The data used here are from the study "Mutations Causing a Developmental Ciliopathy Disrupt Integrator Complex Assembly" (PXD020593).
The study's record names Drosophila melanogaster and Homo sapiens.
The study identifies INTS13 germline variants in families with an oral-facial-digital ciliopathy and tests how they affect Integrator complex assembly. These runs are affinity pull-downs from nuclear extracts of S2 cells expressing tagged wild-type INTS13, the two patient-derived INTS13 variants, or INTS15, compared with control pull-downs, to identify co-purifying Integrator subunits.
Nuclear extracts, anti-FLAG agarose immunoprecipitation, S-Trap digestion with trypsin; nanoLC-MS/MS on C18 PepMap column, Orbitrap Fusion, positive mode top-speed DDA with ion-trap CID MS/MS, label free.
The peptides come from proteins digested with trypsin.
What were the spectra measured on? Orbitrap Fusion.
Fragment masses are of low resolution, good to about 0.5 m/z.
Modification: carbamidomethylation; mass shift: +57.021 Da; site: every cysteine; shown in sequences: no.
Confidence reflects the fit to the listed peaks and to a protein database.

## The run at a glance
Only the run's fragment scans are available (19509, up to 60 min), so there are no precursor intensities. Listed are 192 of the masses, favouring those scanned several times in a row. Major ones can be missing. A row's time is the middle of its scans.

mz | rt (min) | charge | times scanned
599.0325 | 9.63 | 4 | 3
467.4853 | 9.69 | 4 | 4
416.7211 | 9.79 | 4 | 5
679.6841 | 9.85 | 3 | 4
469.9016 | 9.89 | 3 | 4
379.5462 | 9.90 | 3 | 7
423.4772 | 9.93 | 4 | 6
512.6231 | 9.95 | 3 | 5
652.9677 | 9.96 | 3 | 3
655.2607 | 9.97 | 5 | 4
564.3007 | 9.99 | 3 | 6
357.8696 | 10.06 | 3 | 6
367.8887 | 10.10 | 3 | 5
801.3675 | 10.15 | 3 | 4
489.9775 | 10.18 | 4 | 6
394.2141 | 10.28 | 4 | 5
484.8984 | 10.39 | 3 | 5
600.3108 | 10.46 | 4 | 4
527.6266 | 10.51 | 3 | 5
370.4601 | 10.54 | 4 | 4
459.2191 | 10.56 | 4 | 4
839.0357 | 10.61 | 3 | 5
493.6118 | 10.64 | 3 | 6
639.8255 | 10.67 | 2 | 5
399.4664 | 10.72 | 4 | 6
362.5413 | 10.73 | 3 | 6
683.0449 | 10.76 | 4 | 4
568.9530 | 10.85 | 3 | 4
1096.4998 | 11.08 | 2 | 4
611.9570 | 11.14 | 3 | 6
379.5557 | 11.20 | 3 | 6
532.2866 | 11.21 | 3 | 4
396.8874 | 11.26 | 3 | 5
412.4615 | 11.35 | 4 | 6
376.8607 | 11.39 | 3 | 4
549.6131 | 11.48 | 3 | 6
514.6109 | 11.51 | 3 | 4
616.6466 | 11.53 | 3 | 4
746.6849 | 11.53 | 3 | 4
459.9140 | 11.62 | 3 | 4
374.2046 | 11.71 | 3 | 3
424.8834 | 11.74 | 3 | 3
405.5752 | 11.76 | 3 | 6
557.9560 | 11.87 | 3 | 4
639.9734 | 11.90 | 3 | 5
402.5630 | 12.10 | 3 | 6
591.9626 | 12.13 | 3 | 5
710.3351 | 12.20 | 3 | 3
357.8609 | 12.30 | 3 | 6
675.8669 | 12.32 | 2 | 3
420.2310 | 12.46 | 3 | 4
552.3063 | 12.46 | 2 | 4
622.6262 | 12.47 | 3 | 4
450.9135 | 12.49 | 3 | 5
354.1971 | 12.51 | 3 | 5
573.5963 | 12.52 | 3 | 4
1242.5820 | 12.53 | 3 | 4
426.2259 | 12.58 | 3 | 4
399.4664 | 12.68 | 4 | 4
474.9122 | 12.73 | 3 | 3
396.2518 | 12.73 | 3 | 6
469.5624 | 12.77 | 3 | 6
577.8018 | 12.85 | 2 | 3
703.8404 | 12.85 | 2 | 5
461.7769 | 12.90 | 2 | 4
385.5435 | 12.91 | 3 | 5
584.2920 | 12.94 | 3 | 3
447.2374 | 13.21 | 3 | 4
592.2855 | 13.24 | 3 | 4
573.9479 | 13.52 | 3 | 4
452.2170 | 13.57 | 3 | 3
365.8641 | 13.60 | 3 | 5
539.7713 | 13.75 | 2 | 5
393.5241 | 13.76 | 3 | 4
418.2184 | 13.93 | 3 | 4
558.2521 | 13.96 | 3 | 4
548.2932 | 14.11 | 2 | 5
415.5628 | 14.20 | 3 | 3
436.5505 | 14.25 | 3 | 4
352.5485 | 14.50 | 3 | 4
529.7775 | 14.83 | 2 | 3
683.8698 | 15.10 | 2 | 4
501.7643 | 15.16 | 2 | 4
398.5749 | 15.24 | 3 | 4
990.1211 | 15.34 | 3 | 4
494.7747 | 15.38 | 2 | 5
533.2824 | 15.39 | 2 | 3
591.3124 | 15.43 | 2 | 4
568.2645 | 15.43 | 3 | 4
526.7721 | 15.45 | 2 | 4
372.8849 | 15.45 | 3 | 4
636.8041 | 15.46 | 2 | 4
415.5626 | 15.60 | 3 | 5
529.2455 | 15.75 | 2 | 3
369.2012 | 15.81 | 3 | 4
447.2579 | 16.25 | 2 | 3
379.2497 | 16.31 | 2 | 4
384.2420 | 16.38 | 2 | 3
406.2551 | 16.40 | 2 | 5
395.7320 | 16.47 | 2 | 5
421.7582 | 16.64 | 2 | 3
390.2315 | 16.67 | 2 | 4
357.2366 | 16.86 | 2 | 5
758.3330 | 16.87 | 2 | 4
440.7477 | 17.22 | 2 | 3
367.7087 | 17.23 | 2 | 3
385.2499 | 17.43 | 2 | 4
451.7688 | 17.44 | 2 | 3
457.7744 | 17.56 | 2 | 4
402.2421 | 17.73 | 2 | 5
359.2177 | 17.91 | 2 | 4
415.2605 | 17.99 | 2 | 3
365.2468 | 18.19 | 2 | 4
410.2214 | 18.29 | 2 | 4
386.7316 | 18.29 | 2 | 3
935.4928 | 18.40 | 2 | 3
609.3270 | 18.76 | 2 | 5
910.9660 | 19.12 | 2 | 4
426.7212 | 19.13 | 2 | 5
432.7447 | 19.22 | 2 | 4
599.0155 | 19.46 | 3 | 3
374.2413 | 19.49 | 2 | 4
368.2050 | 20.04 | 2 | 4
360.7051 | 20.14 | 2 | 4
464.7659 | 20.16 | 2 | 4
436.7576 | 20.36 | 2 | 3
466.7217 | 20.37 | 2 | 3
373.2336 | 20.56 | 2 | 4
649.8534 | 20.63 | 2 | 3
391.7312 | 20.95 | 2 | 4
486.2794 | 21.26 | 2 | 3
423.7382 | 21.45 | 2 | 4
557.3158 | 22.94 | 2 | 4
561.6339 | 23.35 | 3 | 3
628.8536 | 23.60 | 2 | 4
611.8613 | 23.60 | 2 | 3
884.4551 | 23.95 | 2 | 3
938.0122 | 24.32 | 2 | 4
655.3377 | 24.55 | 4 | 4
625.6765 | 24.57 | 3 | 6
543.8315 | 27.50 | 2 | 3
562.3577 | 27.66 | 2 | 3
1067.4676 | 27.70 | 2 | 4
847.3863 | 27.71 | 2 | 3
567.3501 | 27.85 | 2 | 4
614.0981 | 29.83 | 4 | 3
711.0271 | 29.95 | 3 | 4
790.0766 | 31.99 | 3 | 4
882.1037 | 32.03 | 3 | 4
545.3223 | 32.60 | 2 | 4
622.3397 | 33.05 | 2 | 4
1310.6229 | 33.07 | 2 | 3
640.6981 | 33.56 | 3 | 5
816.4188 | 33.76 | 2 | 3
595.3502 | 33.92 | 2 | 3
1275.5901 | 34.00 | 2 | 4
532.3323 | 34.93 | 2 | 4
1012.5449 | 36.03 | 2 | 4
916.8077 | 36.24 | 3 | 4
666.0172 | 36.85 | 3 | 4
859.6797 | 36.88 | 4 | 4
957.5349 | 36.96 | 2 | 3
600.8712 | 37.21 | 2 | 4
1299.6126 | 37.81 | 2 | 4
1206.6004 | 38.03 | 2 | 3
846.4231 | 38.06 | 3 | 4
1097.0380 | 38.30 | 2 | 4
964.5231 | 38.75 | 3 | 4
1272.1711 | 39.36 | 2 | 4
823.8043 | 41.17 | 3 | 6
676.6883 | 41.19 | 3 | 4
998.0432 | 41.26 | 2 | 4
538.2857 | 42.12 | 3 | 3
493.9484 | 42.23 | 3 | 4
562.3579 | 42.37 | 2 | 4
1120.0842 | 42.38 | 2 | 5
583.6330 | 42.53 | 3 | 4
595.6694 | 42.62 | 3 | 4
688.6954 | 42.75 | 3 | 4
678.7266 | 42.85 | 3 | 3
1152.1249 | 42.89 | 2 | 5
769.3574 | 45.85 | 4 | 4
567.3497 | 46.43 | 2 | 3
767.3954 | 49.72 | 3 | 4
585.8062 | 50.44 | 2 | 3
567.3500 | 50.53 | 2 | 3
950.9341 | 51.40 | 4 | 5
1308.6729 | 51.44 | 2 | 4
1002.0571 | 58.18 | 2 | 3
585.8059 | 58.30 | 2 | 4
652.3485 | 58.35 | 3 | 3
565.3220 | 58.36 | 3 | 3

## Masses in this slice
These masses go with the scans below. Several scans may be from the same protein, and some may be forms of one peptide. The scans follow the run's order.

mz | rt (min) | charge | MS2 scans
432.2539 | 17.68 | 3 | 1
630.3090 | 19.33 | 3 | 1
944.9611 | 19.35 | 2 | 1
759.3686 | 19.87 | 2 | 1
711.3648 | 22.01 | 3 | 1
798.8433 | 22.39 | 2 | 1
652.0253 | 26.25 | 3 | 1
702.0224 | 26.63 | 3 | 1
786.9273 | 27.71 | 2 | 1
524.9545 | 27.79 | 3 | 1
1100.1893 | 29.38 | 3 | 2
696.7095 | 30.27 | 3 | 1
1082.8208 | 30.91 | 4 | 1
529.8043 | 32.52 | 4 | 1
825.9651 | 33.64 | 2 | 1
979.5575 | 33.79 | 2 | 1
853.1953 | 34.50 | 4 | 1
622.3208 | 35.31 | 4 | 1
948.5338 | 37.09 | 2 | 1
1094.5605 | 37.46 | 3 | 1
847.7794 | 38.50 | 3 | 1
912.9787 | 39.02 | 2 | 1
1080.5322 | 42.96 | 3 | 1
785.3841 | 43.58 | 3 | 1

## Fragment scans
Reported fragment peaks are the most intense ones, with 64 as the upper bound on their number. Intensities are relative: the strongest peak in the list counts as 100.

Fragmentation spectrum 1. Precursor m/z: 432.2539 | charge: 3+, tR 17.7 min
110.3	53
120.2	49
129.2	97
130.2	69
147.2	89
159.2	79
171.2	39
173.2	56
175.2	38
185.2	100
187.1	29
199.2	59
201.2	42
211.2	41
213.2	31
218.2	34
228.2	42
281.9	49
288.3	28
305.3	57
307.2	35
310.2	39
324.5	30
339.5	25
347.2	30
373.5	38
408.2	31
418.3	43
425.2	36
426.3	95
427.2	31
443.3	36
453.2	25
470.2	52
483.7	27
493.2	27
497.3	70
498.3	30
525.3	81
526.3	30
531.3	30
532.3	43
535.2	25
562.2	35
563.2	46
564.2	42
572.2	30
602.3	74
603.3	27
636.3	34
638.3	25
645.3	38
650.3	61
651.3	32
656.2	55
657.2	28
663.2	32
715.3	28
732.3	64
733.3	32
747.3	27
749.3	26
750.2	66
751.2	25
Proposed sequence: QSINHIALLSAK
Estimated probability: 0.99
Peak labels:
110.3 imm(H)
147.2 y1
218.2 y2
288.3 y3-NH3
305.3 y3
347.2 b6²⁺
418.3 y4
443.3 b4
483.7 y9²⁺
531.3 y5
602.3 y6
603.3 y6 13C
715.3 y7

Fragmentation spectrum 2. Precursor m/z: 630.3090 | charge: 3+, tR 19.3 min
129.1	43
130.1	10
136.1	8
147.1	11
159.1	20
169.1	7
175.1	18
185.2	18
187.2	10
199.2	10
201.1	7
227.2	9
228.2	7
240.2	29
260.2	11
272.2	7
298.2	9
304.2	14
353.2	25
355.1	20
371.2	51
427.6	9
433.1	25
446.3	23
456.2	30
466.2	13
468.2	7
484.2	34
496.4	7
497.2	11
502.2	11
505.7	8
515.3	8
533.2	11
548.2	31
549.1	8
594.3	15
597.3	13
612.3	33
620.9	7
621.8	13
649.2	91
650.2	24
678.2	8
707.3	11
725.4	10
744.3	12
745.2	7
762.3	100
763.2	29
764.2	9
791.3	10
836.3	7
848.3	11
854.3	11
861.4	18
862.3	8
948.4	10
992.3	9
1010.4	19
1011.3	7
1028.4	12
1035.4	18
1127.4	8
Proposed sequence: EKPAADLESSVLTDEER
Estimated probability: 0.99
Peak labels:
175.1 y1
304.2 y2
355.1 b3
427.6 b8²⁺
433.1 y3
497.2 b5
505.7 b10-H2O²⁺
548.2 y4
549.1 y4 13C
594.3 b6-H2O
612.3 b6
620.9 b12²⁺
649.2 y5
650.2 y5 13C
707.3 b7-H2O
725.4 b7
744.3 y6-H2O
762.3 y6
763.2 y6 13C
836.3 b8-H2O
854.3 b8
861.4 y7
862.3 y7 13C
948.4 y8
1010.4 b10-H2O
1011.3 b10-H2O 13C
1028.4 b10
1035.4 y9
1127.4 b11

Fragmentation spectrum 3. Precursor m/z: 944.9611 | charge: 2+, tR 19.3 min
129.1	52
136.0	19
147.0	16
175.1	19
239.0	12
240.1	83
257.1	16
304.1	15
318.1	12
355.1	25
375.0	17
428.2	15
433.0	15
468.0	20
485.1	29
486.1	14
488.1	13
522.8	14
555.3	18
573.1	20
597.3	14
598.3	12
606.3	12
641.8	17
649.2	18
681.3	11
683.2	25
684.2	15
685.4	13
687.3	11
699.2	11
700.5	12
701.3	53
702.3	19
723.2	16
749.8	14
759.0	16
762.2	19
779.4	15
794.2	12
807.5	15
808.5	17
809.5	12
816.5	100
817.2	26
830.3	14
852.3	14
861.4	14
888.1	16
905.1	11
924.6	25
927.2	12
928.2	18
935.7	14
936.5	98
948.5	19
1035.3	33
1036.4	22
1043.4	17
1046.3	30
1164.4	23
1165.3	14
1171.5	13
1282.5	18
The same neutral mass as scan 2, at another charge and at about the same time. Recurring here: scan 2's y1, y2, y3, y5, y6, y7, y8 and y9.
Proposed sequence: EKPAADLESSVLTDEER
Estimated probability: 0.99
Peak labels:
175.1 y1
240.1 b2-H2O
304.1 y2
355.1 b3
433.0 y3
649.2 y5
762.2 y6
816.5 y15²⁺
861.4 y7
935.7 precursor-H2O²⁺
948.5 y8
1035.3 y9
1036.4 y9 13C
1164.4 y10
1165.3 y10 13C

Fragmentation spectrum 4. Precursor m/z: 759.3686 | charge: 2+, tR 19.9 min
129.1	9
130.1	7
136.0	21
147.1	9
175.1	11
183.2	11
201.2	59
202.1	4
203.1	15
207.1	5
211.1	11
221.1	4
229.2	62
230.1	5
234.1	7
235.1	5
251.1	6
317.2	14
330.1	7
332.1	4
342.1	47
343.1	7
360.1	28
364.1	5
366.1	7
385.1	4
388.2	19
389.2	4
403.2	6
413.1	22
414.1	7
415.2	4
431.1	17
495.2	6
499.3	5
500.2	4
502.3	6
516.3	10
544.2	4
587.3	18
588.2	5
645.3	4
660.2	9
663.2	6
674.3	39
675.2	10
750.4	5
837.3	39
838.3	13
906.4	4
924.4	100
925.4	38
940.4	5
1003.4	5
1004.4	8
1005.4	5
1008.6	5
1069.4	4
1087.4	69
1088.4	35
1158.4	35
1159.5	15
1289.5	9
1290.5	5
Proposed sequence: EVMAYSYSAQAGIK
Estimated probability: 0.99
Peak labels:
129.1 y1-H2O
136.0 imm(Y)
147.1 y1
201.2 a2
211.1 b2-H2O
229.2 b2
317.2 y3
332.1 a3
342.1 b3-H2O
360.1 b3
388.2 y4
389.2 y4 13C
403.2 a4
413.1 b4-H2O
431.1 b4
499.3 y5-NH3
516.3 y5
544.2 y10²⁺
587.3 y6
588.2 y6 13C
645.3 y12²⁺
663.2 b6-H2O
674.3 y7
675.2 y7 13C
750.4 precursor-H2O²⁺
837.3 y8
838.3 y8 13C
906.4 y9-H2O
924.4 y9
925.4 y9 13C
1069.4 y10-H2O
1087.4 y10
1088.4 y10 13C
1158.4 y11
1159.5 y11 13C
1289.5 y12
1290.5 y12 13C

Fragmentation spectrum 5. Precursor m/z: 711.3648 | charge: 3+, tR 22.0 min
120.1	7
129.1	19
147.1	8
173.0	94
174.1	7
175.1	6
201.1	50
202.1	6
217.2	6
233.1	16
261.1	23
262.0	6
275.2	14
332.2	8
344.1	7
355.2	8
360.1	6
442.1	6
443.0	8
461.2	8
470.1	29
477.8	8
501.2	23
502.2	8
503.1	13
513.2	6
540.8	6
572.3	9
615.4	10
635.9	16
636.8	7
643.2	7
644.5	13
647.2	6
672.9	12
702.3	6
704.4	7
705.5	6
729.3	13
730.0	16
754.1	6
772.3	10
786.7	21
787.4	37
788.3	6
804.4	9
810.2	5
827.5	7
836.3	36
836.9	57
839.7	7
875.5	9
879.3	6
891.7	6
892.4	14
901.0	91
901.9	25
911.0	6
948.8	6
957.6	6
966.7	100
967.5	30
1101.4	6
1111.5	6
Proposed sequence: SLMEVDLDESIKEAAPEKK
Estimated probability: 0.99
Peak labels:
129.1 y1-H2O
147.1 y1
173.0 a2
201.1 b2
275.2 y2
332.2 b3
461.2 b4
501.2 y4
502.2 y4 13C
572.3 y5
615.4 y11²⁺
643.2 y6
672.9 y12²⁺
729.3 y13²⁺
772.3 y7
787.4 y14²⁺
836.3 y15²⁺
875.5 a8
892.4 y16-NH3²⁺ or y16-H2O²⁺
901.0 y16²⁺
966.7 y17²⁺

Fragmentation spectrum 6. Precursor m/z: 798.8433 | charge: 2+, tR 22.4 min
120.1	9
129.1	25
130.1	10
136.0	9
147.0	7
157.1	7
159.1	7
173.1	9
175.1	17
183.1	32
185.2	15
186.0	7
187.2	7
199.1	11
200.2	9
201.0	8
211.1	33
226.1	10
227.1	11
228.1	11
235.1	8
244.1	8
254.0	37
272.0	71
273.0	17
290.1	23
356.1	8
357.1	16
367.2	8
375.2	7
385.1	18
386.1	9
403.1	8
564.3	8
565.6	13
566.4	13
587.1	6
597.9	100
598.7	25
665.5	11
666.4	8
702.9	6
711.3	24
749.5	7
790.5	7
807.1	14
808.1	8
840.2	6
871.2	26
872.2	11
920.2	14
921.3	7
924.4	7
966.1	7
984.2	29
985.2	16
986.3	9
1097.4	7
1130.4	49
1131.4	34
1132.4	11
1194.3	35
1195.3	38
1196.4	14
Proposed sequence: DSSIPIICM[+15.9949]CNDR
Estimated probability: 0.98
Peak labels:
157.1 y1-H2O
175.1 y1
185.2 b2-H2O
272.0 b3-H2O
290.1 b3 or y2
375.2 a4
385.1 b4-H2O
403.1 b4
564.3 y4
597.9 y9²⁺
711.3 y5
871.2 y6
872.2 y6 13C
984.2 y7
985.2 y7 13C
1097.4 y8
1194.3 y9

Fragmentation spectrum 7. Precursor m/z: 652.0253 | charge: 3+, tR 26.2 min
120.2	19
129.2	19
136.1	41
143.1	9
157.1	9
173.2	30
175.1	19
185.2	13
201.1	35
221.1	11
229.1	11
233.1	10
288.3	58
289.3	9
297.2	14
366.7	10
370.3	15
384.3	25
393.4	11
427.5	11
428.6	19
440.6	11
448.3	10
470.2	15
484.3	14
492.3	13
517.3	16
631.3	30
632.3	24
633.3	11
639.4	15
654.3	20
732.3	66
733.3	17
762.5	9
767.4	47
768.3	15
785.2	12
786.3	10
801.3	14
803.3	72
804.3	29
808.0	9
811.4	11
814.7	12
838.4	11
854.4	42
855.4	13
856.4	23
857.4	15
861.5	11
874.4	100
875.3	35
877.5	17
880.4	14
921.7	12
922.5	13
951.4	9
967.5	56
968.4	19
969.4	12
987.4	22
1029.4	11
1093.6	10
Proposed sequence: ISPAKVEEIIAATNNDIR
Estimated probability: 0.99
Peak labels:
173.2 a2
175.1 y1
201.1 b2
288.3 y2
366.7 y6²⁺
484.3 b9²⁺
517.3 y4
631.3 y5
732.3 y6
733.3 y6 13C
767.4 b15-H2O²⁺
803.3 y7
804.3 y7 13C
854.4 b8
855.4 b8 13C
856.4 y8-H2O
874.4 y8
875.3 y8 13C
877.5 y16²⁺
967.5 b9
968.4 b9 13C
987.4 y9

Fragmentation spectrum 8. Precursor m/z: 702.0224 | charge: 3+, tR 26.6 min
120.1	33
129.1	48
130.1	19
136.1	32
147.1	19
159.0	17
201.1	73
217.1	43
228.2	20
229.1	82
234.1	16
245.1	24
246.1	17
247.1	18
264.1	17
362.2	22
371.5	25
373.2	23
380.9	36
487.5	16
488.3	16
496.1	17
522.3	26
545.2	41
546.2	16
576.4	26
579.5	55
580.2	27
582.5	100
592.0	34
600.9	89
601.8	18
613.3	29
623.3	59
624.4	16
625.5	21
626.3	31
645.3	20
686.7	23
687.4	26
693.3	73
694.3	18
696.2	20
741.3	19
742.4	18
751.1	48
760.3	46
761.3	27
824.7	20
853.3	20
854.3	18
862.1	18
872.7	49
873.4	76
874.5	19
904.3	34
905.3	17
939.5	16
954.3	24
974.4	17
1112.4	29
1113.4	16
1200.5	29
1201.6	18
Proposed sequence: DIMPFKGDPETLHTFISR
Estimated probability: 0.99
Peak labels:
120.1 imm(F)
201.1 a2
229.1 b2
245.1 y2-NH3
380.9 y6²⁺
522.3 y4
582.5 y15³⁺
600.9 y10²⁺
623.3 y5
624.4 y5 13C
626.3 y16³⁺
686.7 y12²⁺
696.2 precursor-H2O³⁺
741.3 b13²⁺
751.1 y13²⁺
760.3 y6
761.3 y6 13C
824.7 y14²⁺
872.7 y15²⁺
873.4 y7
874.5 y7 13C
904.3 b8
905.3 b8 13C
974.4 y8
1112.4 b10-H2O
1113.4 b10-H2O 13C
1200.5 y10
1201.6 y10 13C

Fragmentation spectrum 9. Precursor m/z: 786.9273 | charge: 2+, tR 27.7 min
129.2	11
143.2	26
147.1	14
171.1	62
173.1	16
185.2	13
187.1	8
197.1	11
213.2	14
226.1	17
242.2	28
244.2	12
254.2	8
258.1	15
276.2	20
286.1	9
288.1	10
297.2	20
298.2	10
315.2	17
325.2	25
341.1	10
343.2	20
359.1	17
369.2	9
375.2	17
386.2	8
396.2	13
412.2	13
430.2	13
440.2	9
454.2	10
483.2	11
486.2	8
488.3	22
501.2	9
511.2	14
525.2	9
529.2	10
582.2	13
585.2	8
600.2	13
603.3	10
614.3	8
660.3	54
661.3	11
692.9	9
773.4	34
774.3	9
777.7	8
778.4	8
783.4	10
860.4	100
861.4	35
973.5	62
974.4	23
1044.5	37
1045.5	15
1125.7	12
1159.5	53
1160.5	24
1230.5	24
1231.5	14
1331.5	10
Proposed sequence: VAATADALSLGDLVEK
Estimated probability: 0.99
Peak labels:
143.2 a2
147.1 y1
171.1 b2
242.2 b3
258.1 y2-H2O
276.2 y2
315.2 a4
325.2 b4-H2O
343.2 b4
375.2 y3
386.2 a5
396.2 b5-H2O
488.3 y4
501.2 a6
511.2 b6-H2O
529.2 b6
582.2 b7-H2O
585.2 y5-H2O
600.2 b7
603.3 y5
660.3 y6
661.3 y6 13C
773.4 y7
774.3 y7 13C
860.4 y8
861.4 y8 13C
973.5 y9
974.4 y9 13C
1044.5 y10
1045.5 y10 13C
1159.5 y11
1160.5 y11 13C
1230.5 y12
1231.5 y12 13C
1331.5 y13

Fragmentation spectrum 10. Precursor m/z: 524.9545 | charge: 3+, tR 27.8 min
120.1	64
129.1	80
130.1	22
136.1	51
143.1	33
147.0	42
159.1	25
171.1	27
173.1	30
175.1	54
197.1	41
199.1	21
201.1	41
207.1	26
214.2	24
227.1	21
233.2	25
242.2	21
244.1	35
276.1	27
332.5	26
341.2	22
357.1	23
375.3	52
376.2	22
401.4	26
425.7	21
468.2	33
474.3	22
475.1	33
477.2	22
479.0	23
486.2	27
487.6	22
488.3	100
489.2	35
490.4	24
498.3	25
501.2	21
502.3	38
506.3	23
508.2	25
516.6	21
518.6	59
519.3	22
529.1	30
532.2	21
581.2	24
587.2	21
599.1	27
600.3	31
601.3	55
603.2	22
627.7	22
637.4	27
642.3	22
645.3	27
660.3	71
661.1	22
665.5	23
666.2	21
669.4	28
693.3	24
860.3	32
The same neutral mass as scan 9, in a different charge state and at about the same time. Recurring here: scan 9's b7, y1, y2, y3, y4, y5, y6 and y8.
Proposed sequence: VAATADALSLGDLVEK
Estimated probability: 0.99
Peak labels:
129.1 y1-H2O
143.1 a2
147.0 y1
171.1 b2
214.2 a3
242.2 b3
276.1 y2
357.1 b8²⁺ or y3-H2O
375.3 y3
486.2 b11²⁺
487.6 y9²⁺
488.3 y4
489.2 y4 13C
529.1 b6
600.3 b7
603.2 y5
642.3 y6-H2O
660.3 y6
661.1 y6 13C
666.2 y13²⁺
860.3 y8

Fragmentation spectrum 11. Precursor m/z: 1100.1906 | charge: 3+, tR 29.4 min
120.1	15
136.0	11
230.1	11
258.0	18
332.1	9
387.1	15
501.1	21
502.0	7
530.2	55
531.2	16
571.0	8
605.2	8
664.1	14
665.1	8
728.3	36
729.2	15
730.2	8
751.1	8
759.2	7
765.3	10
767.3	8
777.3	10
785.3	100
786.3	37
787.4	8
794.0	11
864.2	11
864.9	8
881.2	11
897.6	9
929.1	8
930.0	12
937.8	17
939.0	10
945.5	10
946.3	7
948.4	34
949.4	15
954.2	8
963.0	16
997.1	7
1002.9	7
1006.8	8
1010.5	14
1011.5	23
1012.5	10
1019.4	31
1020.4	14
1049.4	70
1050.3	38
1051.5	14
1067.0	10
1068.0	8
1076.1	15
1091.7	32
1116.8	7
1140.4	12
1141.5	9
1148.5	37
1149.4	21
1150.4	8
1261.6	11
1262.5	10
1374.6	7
Proposed sequence: FPHPGTQFVEFSPCENYLVTYGPTPTGQK
Estimated probability: 0.99
Peak labels:
136.0 imm(Y)
258.0 y2-NH3
332.1 y3
530.2 y5
531.2 y5 13C
571.0 b10²⁺
728.3 y7
729.2 y7 13C
765.3 b7
767.3 y8-H2O
785.3 y8
786.3 y8 13C
881.2 b15²⁺
929.1 b16-H2O²⁺
937.8 b16²⁺
948.4 y9
949.4 y9 13C
963.0 y17²⁺
1006.8 y18²⁺
1010.5 b17-H2O²⁺
1011.5 b9
1012.5 b9 13C
1019.4 b17²⁺
1049.4 y10
1050.3 y10 13C
1067.0 b18-H2O²⁺
1076.1 b18²⁺
1140.4 b10
1141.5 b10 13C
1148.5 y11
1149.4 y11 13C
1261.6 y12
1262.5 y12 13C
1374.6 b12

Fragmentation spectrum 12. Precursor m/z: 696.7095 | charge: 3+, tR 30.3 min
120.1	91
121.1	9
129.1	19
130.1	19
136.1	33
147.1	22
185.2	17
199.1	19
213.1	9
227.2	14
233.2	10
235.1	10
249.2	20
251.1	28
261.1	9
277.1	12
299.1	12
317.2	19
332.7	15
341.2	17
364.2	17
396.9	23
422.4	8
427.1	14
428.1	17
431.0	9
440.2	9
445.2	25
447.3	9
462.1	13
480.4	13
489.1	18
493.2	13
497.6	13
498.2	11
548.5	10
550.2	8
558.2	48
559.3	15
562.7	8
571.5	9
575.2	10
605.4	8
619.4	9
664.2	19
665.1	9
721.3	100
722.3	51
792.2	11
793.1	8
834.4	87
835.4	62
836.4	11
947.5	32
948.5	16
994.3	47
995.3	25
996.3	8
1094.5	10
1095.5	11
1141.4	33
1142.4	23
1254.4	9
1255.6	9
Proposed sequence: LHLEGNQSDFLIYIQGIK
Estimated probability: 0.99
Peak labels:
120.1 imm(F)
136.1 imm(Y)
147.1 y1
251.1 b2
299.1 y3-H2O
317.2 y3
332.7 b6²⁺
364.2 b3
396.9 b7²⁺
428.1 y4-NH3
440.2 b8²⁺
445.2 y4
493.2 b4
497.6 b9²⁺
550.2 b5
558.2 y5
559.3 y5 13C
571.5 b10²⁺
605.4 y10²⁺
664.2 b6
665.1 b6 13C
721.3 y6
722.3 y6 13C
792.2 b7
834.4 y7
947.5 y8
948.5 y8 13C
994.3 b9
995.3 b9 13C
1094.5 y9
1141.4 b10
1142.4 b10 13C
1254.4 b11
1255.6 b11 13C

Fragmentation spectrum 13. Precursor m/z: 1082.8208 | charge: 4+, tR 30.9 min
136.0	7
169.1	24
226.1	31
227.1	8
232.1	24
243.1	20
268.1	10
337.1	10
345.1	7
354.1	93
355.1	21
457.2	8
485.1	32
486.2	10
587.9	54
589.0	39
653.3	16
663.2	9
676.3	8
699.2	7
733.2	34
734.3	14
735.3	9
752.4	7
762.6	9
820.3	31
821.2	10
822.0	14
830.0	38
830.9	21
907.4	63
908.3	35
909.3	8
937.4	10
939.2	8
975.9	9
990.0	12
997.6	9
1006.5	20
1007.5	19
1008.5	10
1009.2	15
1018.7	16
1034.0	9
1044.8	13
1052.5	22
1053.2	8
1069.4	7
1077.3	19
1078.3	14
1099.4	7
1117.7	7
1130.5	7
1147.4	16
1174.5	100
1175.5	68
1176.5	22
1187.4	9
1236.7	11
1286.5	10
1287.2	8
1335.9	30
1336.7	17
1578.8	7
Proposed sequence: not identified

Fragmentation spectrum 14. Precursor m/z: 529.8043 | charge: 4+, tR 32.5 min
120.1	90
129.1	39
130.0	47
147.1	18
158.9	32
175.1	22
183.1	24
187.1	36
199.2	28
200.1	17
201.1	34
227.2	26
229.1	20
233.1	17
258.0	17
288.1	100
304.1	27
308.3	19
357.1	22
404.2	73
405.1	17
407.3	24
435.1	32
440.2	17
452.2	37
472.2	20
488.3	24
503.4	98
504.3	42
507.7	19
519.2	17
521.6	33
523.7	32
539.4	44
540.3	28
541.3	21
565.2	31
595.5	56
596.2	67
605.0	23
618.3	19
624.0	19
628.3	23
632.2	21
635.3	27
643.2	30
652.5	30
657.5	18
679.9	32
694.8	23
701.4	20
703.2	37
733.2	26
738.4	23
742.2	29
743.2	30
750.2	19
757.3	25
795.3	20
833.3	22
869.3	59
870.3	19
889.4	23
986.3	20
Proposed sequence: LPIQLFTILAHHDITDLR
Estimated probability: 0.99
Peak labels:
120.1 imm(F)
175.1 y1
183.1 a2
288.1 y2
452.2 b4
539.4 y9²⁺
565.2 b5
596.2 y10²⁺
652.5 y11²⁺
703.2 y12²⁺
750.2 b13²⁺
833.3 y14²⁺
869.3 y7
870.3 y7 13C

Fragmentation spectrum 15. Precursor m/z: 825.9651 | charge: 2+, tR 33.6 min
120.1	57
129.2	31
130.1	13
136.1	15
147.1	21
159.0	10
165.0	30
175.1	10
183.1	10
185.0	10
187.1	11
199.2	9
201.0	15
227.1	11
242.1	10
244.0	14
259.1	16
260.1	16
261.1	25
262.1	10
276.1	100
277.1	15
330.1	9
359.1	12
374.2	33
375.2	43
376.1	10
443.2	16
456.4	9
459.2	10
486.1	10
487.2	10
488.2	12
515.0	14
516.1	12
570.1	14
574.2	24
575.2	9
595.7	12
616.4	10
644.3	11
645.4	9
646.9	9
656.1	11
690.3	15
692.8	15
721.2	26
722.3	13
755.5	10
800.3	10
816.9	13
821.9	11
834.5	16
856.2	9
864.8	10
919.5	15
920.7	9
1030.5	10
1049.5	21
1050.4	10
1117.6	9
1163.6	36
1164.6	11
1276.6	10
Proposed sequence: FQVLNSQIFSILNK
Estimated probability: 0.99
Peak labels:
129.2 y1-H2O
147.1 y1
244.0 y2-NH3
259.1 b2-NH3
261.1 y2
276.1 b2
374.2 y3
375.2 b3
376.1 b3 13C
487.2 y4
488.2 b4
574.2 y5 or a5
721.2 y6
722.3 y6 13C
800.3 b7-NH3
816.9 precursor-H2O²⁺
834.5 y7
1049.5 y9
1050.4 y9 13C
1163.6 y10
1276.6 y11

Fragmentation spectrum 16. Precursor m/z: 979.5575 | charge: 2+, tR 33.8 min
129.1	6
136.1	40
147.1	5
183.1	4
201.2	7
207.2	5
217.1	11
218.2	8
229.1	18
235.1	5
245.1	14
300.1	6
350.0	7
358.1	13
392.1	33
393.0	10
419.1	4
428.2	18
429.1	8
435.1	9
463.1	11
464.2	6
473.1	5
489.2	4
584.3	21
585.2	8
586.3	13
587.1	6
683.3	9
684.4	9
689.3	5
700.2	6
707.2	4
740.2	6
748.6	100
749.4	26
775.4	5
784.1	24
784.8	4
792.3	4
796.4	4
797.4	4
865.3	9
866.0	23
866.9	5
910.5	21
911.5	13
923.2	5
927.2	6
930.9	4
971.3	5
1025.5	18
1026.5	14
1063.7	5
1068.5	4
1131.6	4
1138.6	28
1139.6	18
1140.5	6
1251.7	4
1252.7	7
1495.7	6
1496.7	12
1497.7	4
Proposed sequence: LDYAPFLLDNIVRPLAK
Estimated probability: 0.99
Peak labels:
129.1 y1-H2O
136.1 imm(Y)
147.1 y1
229.1 b2
392.1 b3
393.0 b3 13C
428.2 y4
435.1 a4
463.1 b4
584.3 y5
585.2 y5 13C
683.3 y6
689.3 b6-H2O
707.2 b6
748.6 y13²⁺
784.1 y14²⁺
792.3 a7
796.4 y7
866.0 y15²⁺
910.5 y8
911.5 y8 13C
1025.5 y9
1026.5 y9 13C
1138.6 y10
1139.6 y10 13C
1251.7 y11
1495.7 y13

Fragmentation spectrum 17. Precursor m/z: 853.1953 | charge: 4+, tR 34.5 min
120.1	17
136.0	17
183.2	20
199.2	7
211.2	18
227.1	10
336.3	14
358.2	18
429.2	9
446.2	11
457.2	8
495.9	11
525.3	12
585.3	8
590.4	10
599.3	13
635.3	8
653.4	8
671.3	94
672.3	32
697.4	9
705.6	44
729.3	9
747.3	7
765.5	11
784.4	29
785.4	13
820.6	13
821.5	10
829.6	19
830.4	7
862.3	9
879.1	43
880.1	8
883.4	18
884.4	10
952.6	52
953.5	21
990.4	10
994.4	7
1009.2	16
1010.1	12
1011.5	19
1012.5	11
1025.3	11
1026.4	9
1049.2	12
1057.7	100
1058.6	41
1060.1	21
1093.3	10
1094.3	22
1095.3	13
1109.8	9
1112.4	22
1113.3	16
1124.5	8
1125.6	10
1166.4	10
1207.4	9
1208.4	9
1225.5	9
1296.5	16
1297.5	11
Proposed sequence: SDLFFHDYSLAPLFVQQNYLQVLPQGNKK
Estimated probability: 0.99
Peak labels:
120.1 imm(F)
136.0 imm(Y)
336.3 y6²⁺
446.2 y4
653.4 y6-H2O
671.3 y6
672.3 y6 13C
697.4 b12²⁺
705.6 y18³⁺
729.3 b6-H2O or y19³⁺
747.3 b6
765.5 y13²⁺
784.4 y7
785.4 y7 13C
829.6 y14²⁺
862.3 b7
879.1 y15²⁺
883.4 y8
884.4 y8 13C
952.6 y16²⁺
994.4 y9-NH3
1009.2 y17²⁺
1011.5 y9
1012.5 y9 13C
1025.3 b8
1026.4 b8 13C
1057.7 y18²⁺
1093.3 y19²⁺
1094.3 b9-H2O
1095.3 b9-H2O 13C
1112.4 b9
1113.3 b9 13C
1124.5 y10
1207.4 b10-H2O
1225.5 b10
1296.5 b11
1297.5 b11 13C

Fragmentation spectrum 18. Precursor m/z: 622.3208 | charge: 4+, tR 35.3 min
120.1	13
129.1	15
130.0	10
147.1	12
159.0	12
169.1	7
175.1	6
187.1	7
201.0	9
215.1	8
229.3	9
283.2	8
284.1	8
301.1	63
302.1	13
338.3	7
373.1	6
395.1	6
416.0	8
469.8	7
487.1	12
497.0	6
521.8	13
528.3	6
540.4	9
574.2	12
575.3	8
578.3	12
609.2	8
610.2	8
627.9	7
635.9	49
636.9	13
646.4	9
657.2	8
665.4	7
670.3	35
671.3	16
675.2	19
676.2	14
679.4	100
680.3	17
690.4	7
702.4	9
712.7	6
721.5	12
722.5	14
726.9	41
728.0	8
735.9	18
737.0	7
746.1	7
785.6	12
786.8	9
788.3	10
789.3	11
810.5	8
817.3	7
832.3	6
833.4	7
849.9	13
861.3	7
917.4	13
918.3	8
Proposed sequence: DYHLLREDLDSLVELTSWPGK
Estimated probability: 0.99
Peak labels:
129.1 y1-H2O
147.1 y1
159.0 imm(W)
283.2 y3-H2O
301.1 y3
416.0 b3
487.1 y4
521.8 b8²⁺
574.2 y5
578.3 b9²⁺
635.9 b10²⁺
670.3 b11-H2O²⁺
675.2 y6
679.4 b11²⁺
726.9 b12-H2O²⁺
735.9 b12²⁺
788.3 y7
849.9 b14²⁺
917.4 y8
918.3 y8 13C

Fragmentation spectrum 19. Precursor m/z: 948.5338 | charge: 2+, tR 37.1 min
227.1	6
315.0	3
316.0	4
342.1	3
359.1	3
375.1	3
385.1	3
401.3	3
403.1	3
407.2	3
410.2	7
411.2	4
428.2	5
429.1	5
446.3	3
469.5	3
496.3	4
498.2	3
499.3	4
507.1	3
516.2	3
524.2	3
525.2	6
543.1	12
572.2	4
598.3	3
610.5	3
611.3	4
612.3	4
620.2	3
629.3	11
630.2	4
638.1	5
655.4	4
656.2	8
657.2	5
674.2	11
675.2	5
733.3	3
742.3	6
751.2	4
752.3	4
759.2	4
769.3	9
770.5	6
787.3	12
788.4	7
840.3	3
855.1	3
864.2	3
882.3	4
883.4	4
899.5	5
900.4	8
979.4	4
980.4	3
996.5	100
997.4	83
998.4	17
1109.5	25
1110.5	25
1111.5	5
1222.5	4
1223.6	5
Proposed sequence: GTSSLDLIIPPPVNFLGR
Estimated probability: 0.90
Peak labels:
315.0 b4-H2O
428.2 b5-H2O
543.1 b6-H2O
656.2 b7-H2O
674.2 b7
675.2 b7 13C
759.2 a8
769.3 b8-H2O
770.5 b8-H2O 13C
787.3 b8
788.4 b8 13C
899.5 y8
900.4 b9
996.5 y9
1109.5 y10

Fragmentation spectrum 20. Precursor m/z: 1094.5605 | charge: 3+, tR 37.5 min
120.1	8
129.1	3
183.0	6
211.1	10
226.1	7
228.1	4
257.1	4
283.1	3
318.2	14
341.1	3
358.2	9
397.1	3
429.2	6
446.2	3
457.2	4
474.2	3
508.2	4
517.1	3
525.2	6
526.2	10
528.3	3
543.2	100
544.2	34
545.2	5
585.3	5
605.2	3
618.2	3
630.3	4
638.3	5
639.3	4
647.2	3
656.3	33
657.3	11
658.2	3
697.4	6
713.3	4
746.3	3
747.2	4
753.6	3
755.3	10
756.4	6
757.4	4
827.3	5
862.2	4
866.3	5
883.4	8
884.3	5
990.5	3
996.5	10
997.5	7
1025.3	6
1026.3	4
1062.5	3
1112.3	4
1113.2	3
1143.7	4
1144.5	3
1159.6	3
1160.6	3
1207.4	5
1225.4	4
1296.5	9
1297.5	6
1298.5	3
Compared with scan 17, this peptide measures about 128.09 Da lighter. Recurring here: that scan's b6, b8, b10 and b11. Shifted by that mass: that scan's y4 to 318.2 (y3 here), y6 to 543.2 (y5 here), y7 to 656.3 (y6 here), y8 to 755.3 (y7 here), y9 to 883.4 (y8 here).
Proposed sequence: SDLFFHDYSLAPLFVQQNYLQVLPQGNK
Estimated probability: 0.99
Peak labels:
120.1 imm(F)
129.1 y1-H2O
318.2 y3
446.2 y4
525.2 y5-H2O
526.2 y5-NH3
543.2 y5
544.2 y5 13C
638.3 y6-H2O
656.3 y6
657.3 y6 13C
747.2 b6
755.3 y7
756.4 y7 13C
827.3 b14²⁺
866.3 y8-NH3
883.4 y8
884.3 y8 13C
996.5 y9
997.5 y9 13C
1025.3 b8
1026.3 b8 13C
1159.6 y10
1225.4 b10
1296.5 b11
1297.5 b11 13C

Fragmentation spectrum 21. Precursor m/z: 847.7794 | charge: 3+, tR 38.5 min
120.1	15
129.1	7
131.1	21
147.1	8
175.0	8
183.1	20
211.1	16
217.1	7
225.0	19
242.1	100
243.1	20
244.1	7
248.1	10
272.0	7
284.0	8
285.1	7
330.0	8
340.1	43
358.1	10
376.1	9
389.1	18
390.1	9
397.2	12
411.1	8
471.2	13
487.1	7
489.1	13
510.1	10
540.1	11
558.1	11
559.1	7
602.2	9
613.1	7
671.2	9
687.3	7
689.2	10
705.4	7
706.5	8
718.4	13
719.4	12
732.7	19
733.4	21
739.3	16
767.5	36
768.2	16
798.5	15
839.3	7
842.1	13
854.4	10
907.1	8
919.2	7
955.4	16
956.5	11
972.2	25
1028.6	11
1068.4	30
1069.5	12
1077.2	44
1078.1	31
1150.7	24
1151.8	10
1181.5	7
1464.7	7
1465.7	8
Proposed sequence: IQFPIEMSMPWILTDHILQTK
Estimated probability: 0.99
Peak labels:
120.1 imm(F)
129.1 y1-H2O
147.1 y1
225.0 b2-NH3
242.1 b2
248.1 y2
358.1 y3-H2O
376.1 y3
389.1 b3
471.2 y4-H2O
489.1 y4
602.2 y5
718.4 y18³⁺
732.7 y12²⁺
739.3 y6
767.5 y19³⁺
798.5 y13²⁺
854.4 y7
955.4 y8
956.5 y8 13C
972.2 y16²⁺
1028.6 y17²⁺
1068.4 y9
1069.5 y9 13C
1077.2 y18²⁺ or b9
1150.7 y19²⁺
1181.5 y10
1464.7 y12
1465.7 y12 13C

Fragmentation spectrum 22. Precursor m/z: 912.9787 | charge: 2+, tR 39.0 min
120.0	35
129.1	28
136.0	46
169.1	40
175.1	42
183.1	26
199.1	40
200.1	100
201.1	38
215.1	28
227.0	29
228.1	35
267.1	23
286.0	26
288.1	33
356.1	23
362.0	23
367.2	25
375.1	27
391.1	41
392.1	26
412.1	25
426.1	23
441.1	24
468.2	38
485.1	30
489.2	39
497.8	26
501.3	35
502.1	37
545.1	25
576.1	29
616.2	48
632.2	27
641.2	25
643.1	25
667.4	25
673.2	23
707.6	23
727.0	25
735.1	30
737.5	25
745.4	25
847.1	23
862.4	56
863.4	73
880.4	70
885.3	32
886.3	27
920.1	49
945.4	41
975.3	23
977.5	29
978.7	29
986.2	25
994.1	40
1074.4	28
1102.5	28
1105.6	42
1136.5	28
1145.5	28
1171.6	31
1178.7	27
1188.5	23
Proposed sequence: NIYSELQDFVQLSLR
Estimated probability: 0.99
Peak labels:
120.0 imm(F)
136.0 imm(Y)
175.1 y1
200.1 a2
228.1 b2
288.1 y2
375.1 y3
391.1 b3
489.2 y8²⁺
616.2 y5
862.4 y7
945.4 b8-H2O
977.5 y8
1105.6 y9

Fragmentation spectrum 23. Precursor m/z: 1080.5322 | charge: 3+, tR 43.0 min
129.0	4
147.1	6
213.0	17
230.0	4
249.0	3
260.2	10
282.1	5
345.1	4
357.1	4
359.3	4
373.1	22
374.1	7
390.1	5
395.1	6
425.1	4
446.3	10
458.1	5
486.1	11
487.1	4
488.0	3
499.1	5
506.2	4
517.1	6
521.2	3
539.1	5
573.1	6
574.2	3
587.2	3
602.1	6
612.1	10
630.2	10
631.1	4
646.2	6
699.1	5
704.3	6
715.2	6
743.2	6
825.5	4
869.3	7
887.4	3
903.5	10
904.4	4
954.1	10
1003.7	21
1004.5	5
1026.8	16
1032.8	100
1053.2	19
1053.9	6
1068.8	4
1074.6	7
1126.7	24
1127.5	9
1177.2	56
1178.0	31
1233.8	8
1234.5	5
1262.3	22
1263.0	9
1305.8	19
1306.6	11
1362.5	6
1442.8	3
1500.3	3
Proposed sequence: GSPDCLSGLTFVVTGVLESMEREEAESVIK
Estimated probability: 0.99
Peak labels:
129.0 y1-H2O
147.1 y1
260.2 y2
357.1 b4
359.3 y3
446.3 y4
499.1 b5-H2O
517.1 b5
612.1 b6-H2O
630.2 b6
631.1 b6 13C
646.2 y6
825.5 y14²⁺
869.3 b9-H2O
903.5 y16²⁺
954.1 y17²⁺
1003.7 y18²⁺
1032.8 y28³⁺
1053.2 y19²⁺
1074.6 precursor-H2O³⁺
1126.7 y20²⁺
1177.2 y21²⁺
1233.8 y22²⁺
1234.5 b12
1262.3 y23²⁺
1305.8 y24²⁺
1362.5 y25²⁺

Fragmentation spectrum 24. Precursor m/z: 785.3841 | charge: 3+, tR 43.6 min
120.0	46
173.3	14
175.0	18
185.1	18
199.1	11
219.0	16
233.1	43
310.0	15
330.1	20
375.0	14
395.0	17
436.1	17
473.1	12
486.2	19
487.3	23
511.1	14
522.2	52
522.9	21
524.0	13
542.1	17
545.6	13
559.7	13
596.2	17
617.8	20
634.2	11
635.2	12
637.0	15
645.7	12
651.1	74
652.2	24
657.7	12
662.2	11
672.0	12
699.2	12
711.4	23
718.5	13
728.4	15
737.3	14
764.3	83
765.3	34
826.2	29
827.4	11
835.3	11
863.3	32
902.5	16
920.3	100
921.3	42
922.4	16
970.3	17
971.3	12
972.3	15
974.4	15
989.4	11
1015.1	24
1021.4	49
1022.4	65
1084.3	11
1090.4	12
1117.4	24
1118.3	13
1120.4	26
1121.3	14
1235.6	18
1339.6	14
Proposed sequence: GSPDCLSGLTFVVTGVLESMER
Estimated probability: 0.90
Peak labels:
120.0 imm(F)
175.0 y1
511.1 y9²⁺
522.2 y4
617.8 b12²⁺
651.1 y5
652.2 y5 13C
699.2 b7-H2O
737.3 b15-H2O²⁺
764.3 y6
765.3 y6 13C
863.3 y7
920.3 y8
921.3 y8 13C
970.3 b10-H2O
971.3 b10-H2O 13C
1021.4 y9
1090.4 b21²⁺
1117.4 b11-H2O
1118.3 b11-H2O 13C
1120.4 y10
1121.3 y10 13C

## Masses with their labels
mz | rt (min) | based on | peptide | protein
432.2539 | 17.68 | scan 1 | QSINHIALLSAK | Gnf1
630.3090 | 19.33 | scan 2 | EKPAADLESSVLTDEER | Gnf1
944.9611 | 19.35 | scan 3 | EKPAADLESSVLTDEER | Gnf1
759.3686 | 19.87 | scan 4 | EVMAYSYSAQAGIK | Gnf1
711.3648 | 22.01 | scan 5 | SLMEVDLDESIKEAAPEKK | Gnf1
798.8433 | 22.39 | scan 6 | DSSIPIICM[+15.9949]CNDR | Gnf1
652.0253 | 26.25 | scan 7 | ISPAKVEEIIAATNNDIR | Gnf1
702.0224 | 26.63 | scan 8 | DIMPFKGDPETLHTFISR | gag
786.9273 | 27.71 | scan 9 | VAATADALSLGDLVEK | Gnf1
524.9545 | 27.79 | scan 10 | VAATADALSLGDLVEK | Gnf1
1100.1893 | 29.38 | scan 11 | FPHPGTQFVEFSPCENYLVTYGPTPTGQK | eIF3b
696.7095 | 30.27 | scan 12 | LHLEGNQSDFLIYIQGIK | gag
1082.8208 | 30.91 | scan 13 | unassigned | -
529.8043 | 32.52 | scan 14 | LPIQLFTILAHHDITDLR | gag
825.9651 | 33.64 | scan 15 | FQVLNSQIFSILNK | Cyfip
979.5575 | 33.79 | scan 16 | LDYAPFLLDNIVRPLAK | Gnf1
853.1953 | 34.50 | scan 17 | SDLFFHDYSLAPLFVQQNYLQVLPQGNKK | Gnf1
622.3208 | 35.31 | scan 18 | DYHLLREDLDSLVELTSWPGK | Gnf1
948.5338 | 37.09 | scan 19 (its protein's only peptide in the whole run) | GTSSLDLIIPPPVNFLGR | Pcl (rests on one peptide)
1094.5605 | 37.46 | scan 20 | SDLFFHDYSLAPLFVQQNYLQVLPQGNK | Gnf1
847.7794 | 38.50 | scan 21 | IQFPIEMSMPWILTDHILQTK | Cyfip
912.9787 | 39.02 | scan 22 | NIYSELQDFVQLSLR | Cyfip
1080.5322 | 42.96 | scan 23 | GSPDCLSGLTFVVTGVLESMEREEAESVIK | Gnf1
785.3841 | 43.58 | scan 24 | GSPDCLSGLTFVVTGVLESMER | Gnf1

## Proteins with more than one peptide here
- Scans 1, 2, 3, 4, 5, 6, 7, 9, 10, 16, 17, 18, 20, 23 and 24: 13 peptides of Replication factor C subunit 1 (Gnf1, P35600, Drosophila melanogaster). These scans cover residues 128-146, 185-201, 232-261, 578-590, 630-659, 701-729, 735-750, 823-839, 854-874 and 896-909 of its 986 residues.
- Scans 8, 12 and 14: 3 peptides of Retrovirus-related Gag polyprotein from transposon 297 (gag, P20828, Drosophila melanogaster). These scans cover residues 22-39, 133-150 and 160-177 of its 414 residues.
- Scans 15, 21 and 22: 3 peptides of Cytoplasmic FMR1-interacting protein (Cyfip, Q9VF87, Drosophila melanogaster). These scans cover residues 474-488, 654-674 and 1233-1246 of its 1291 residues.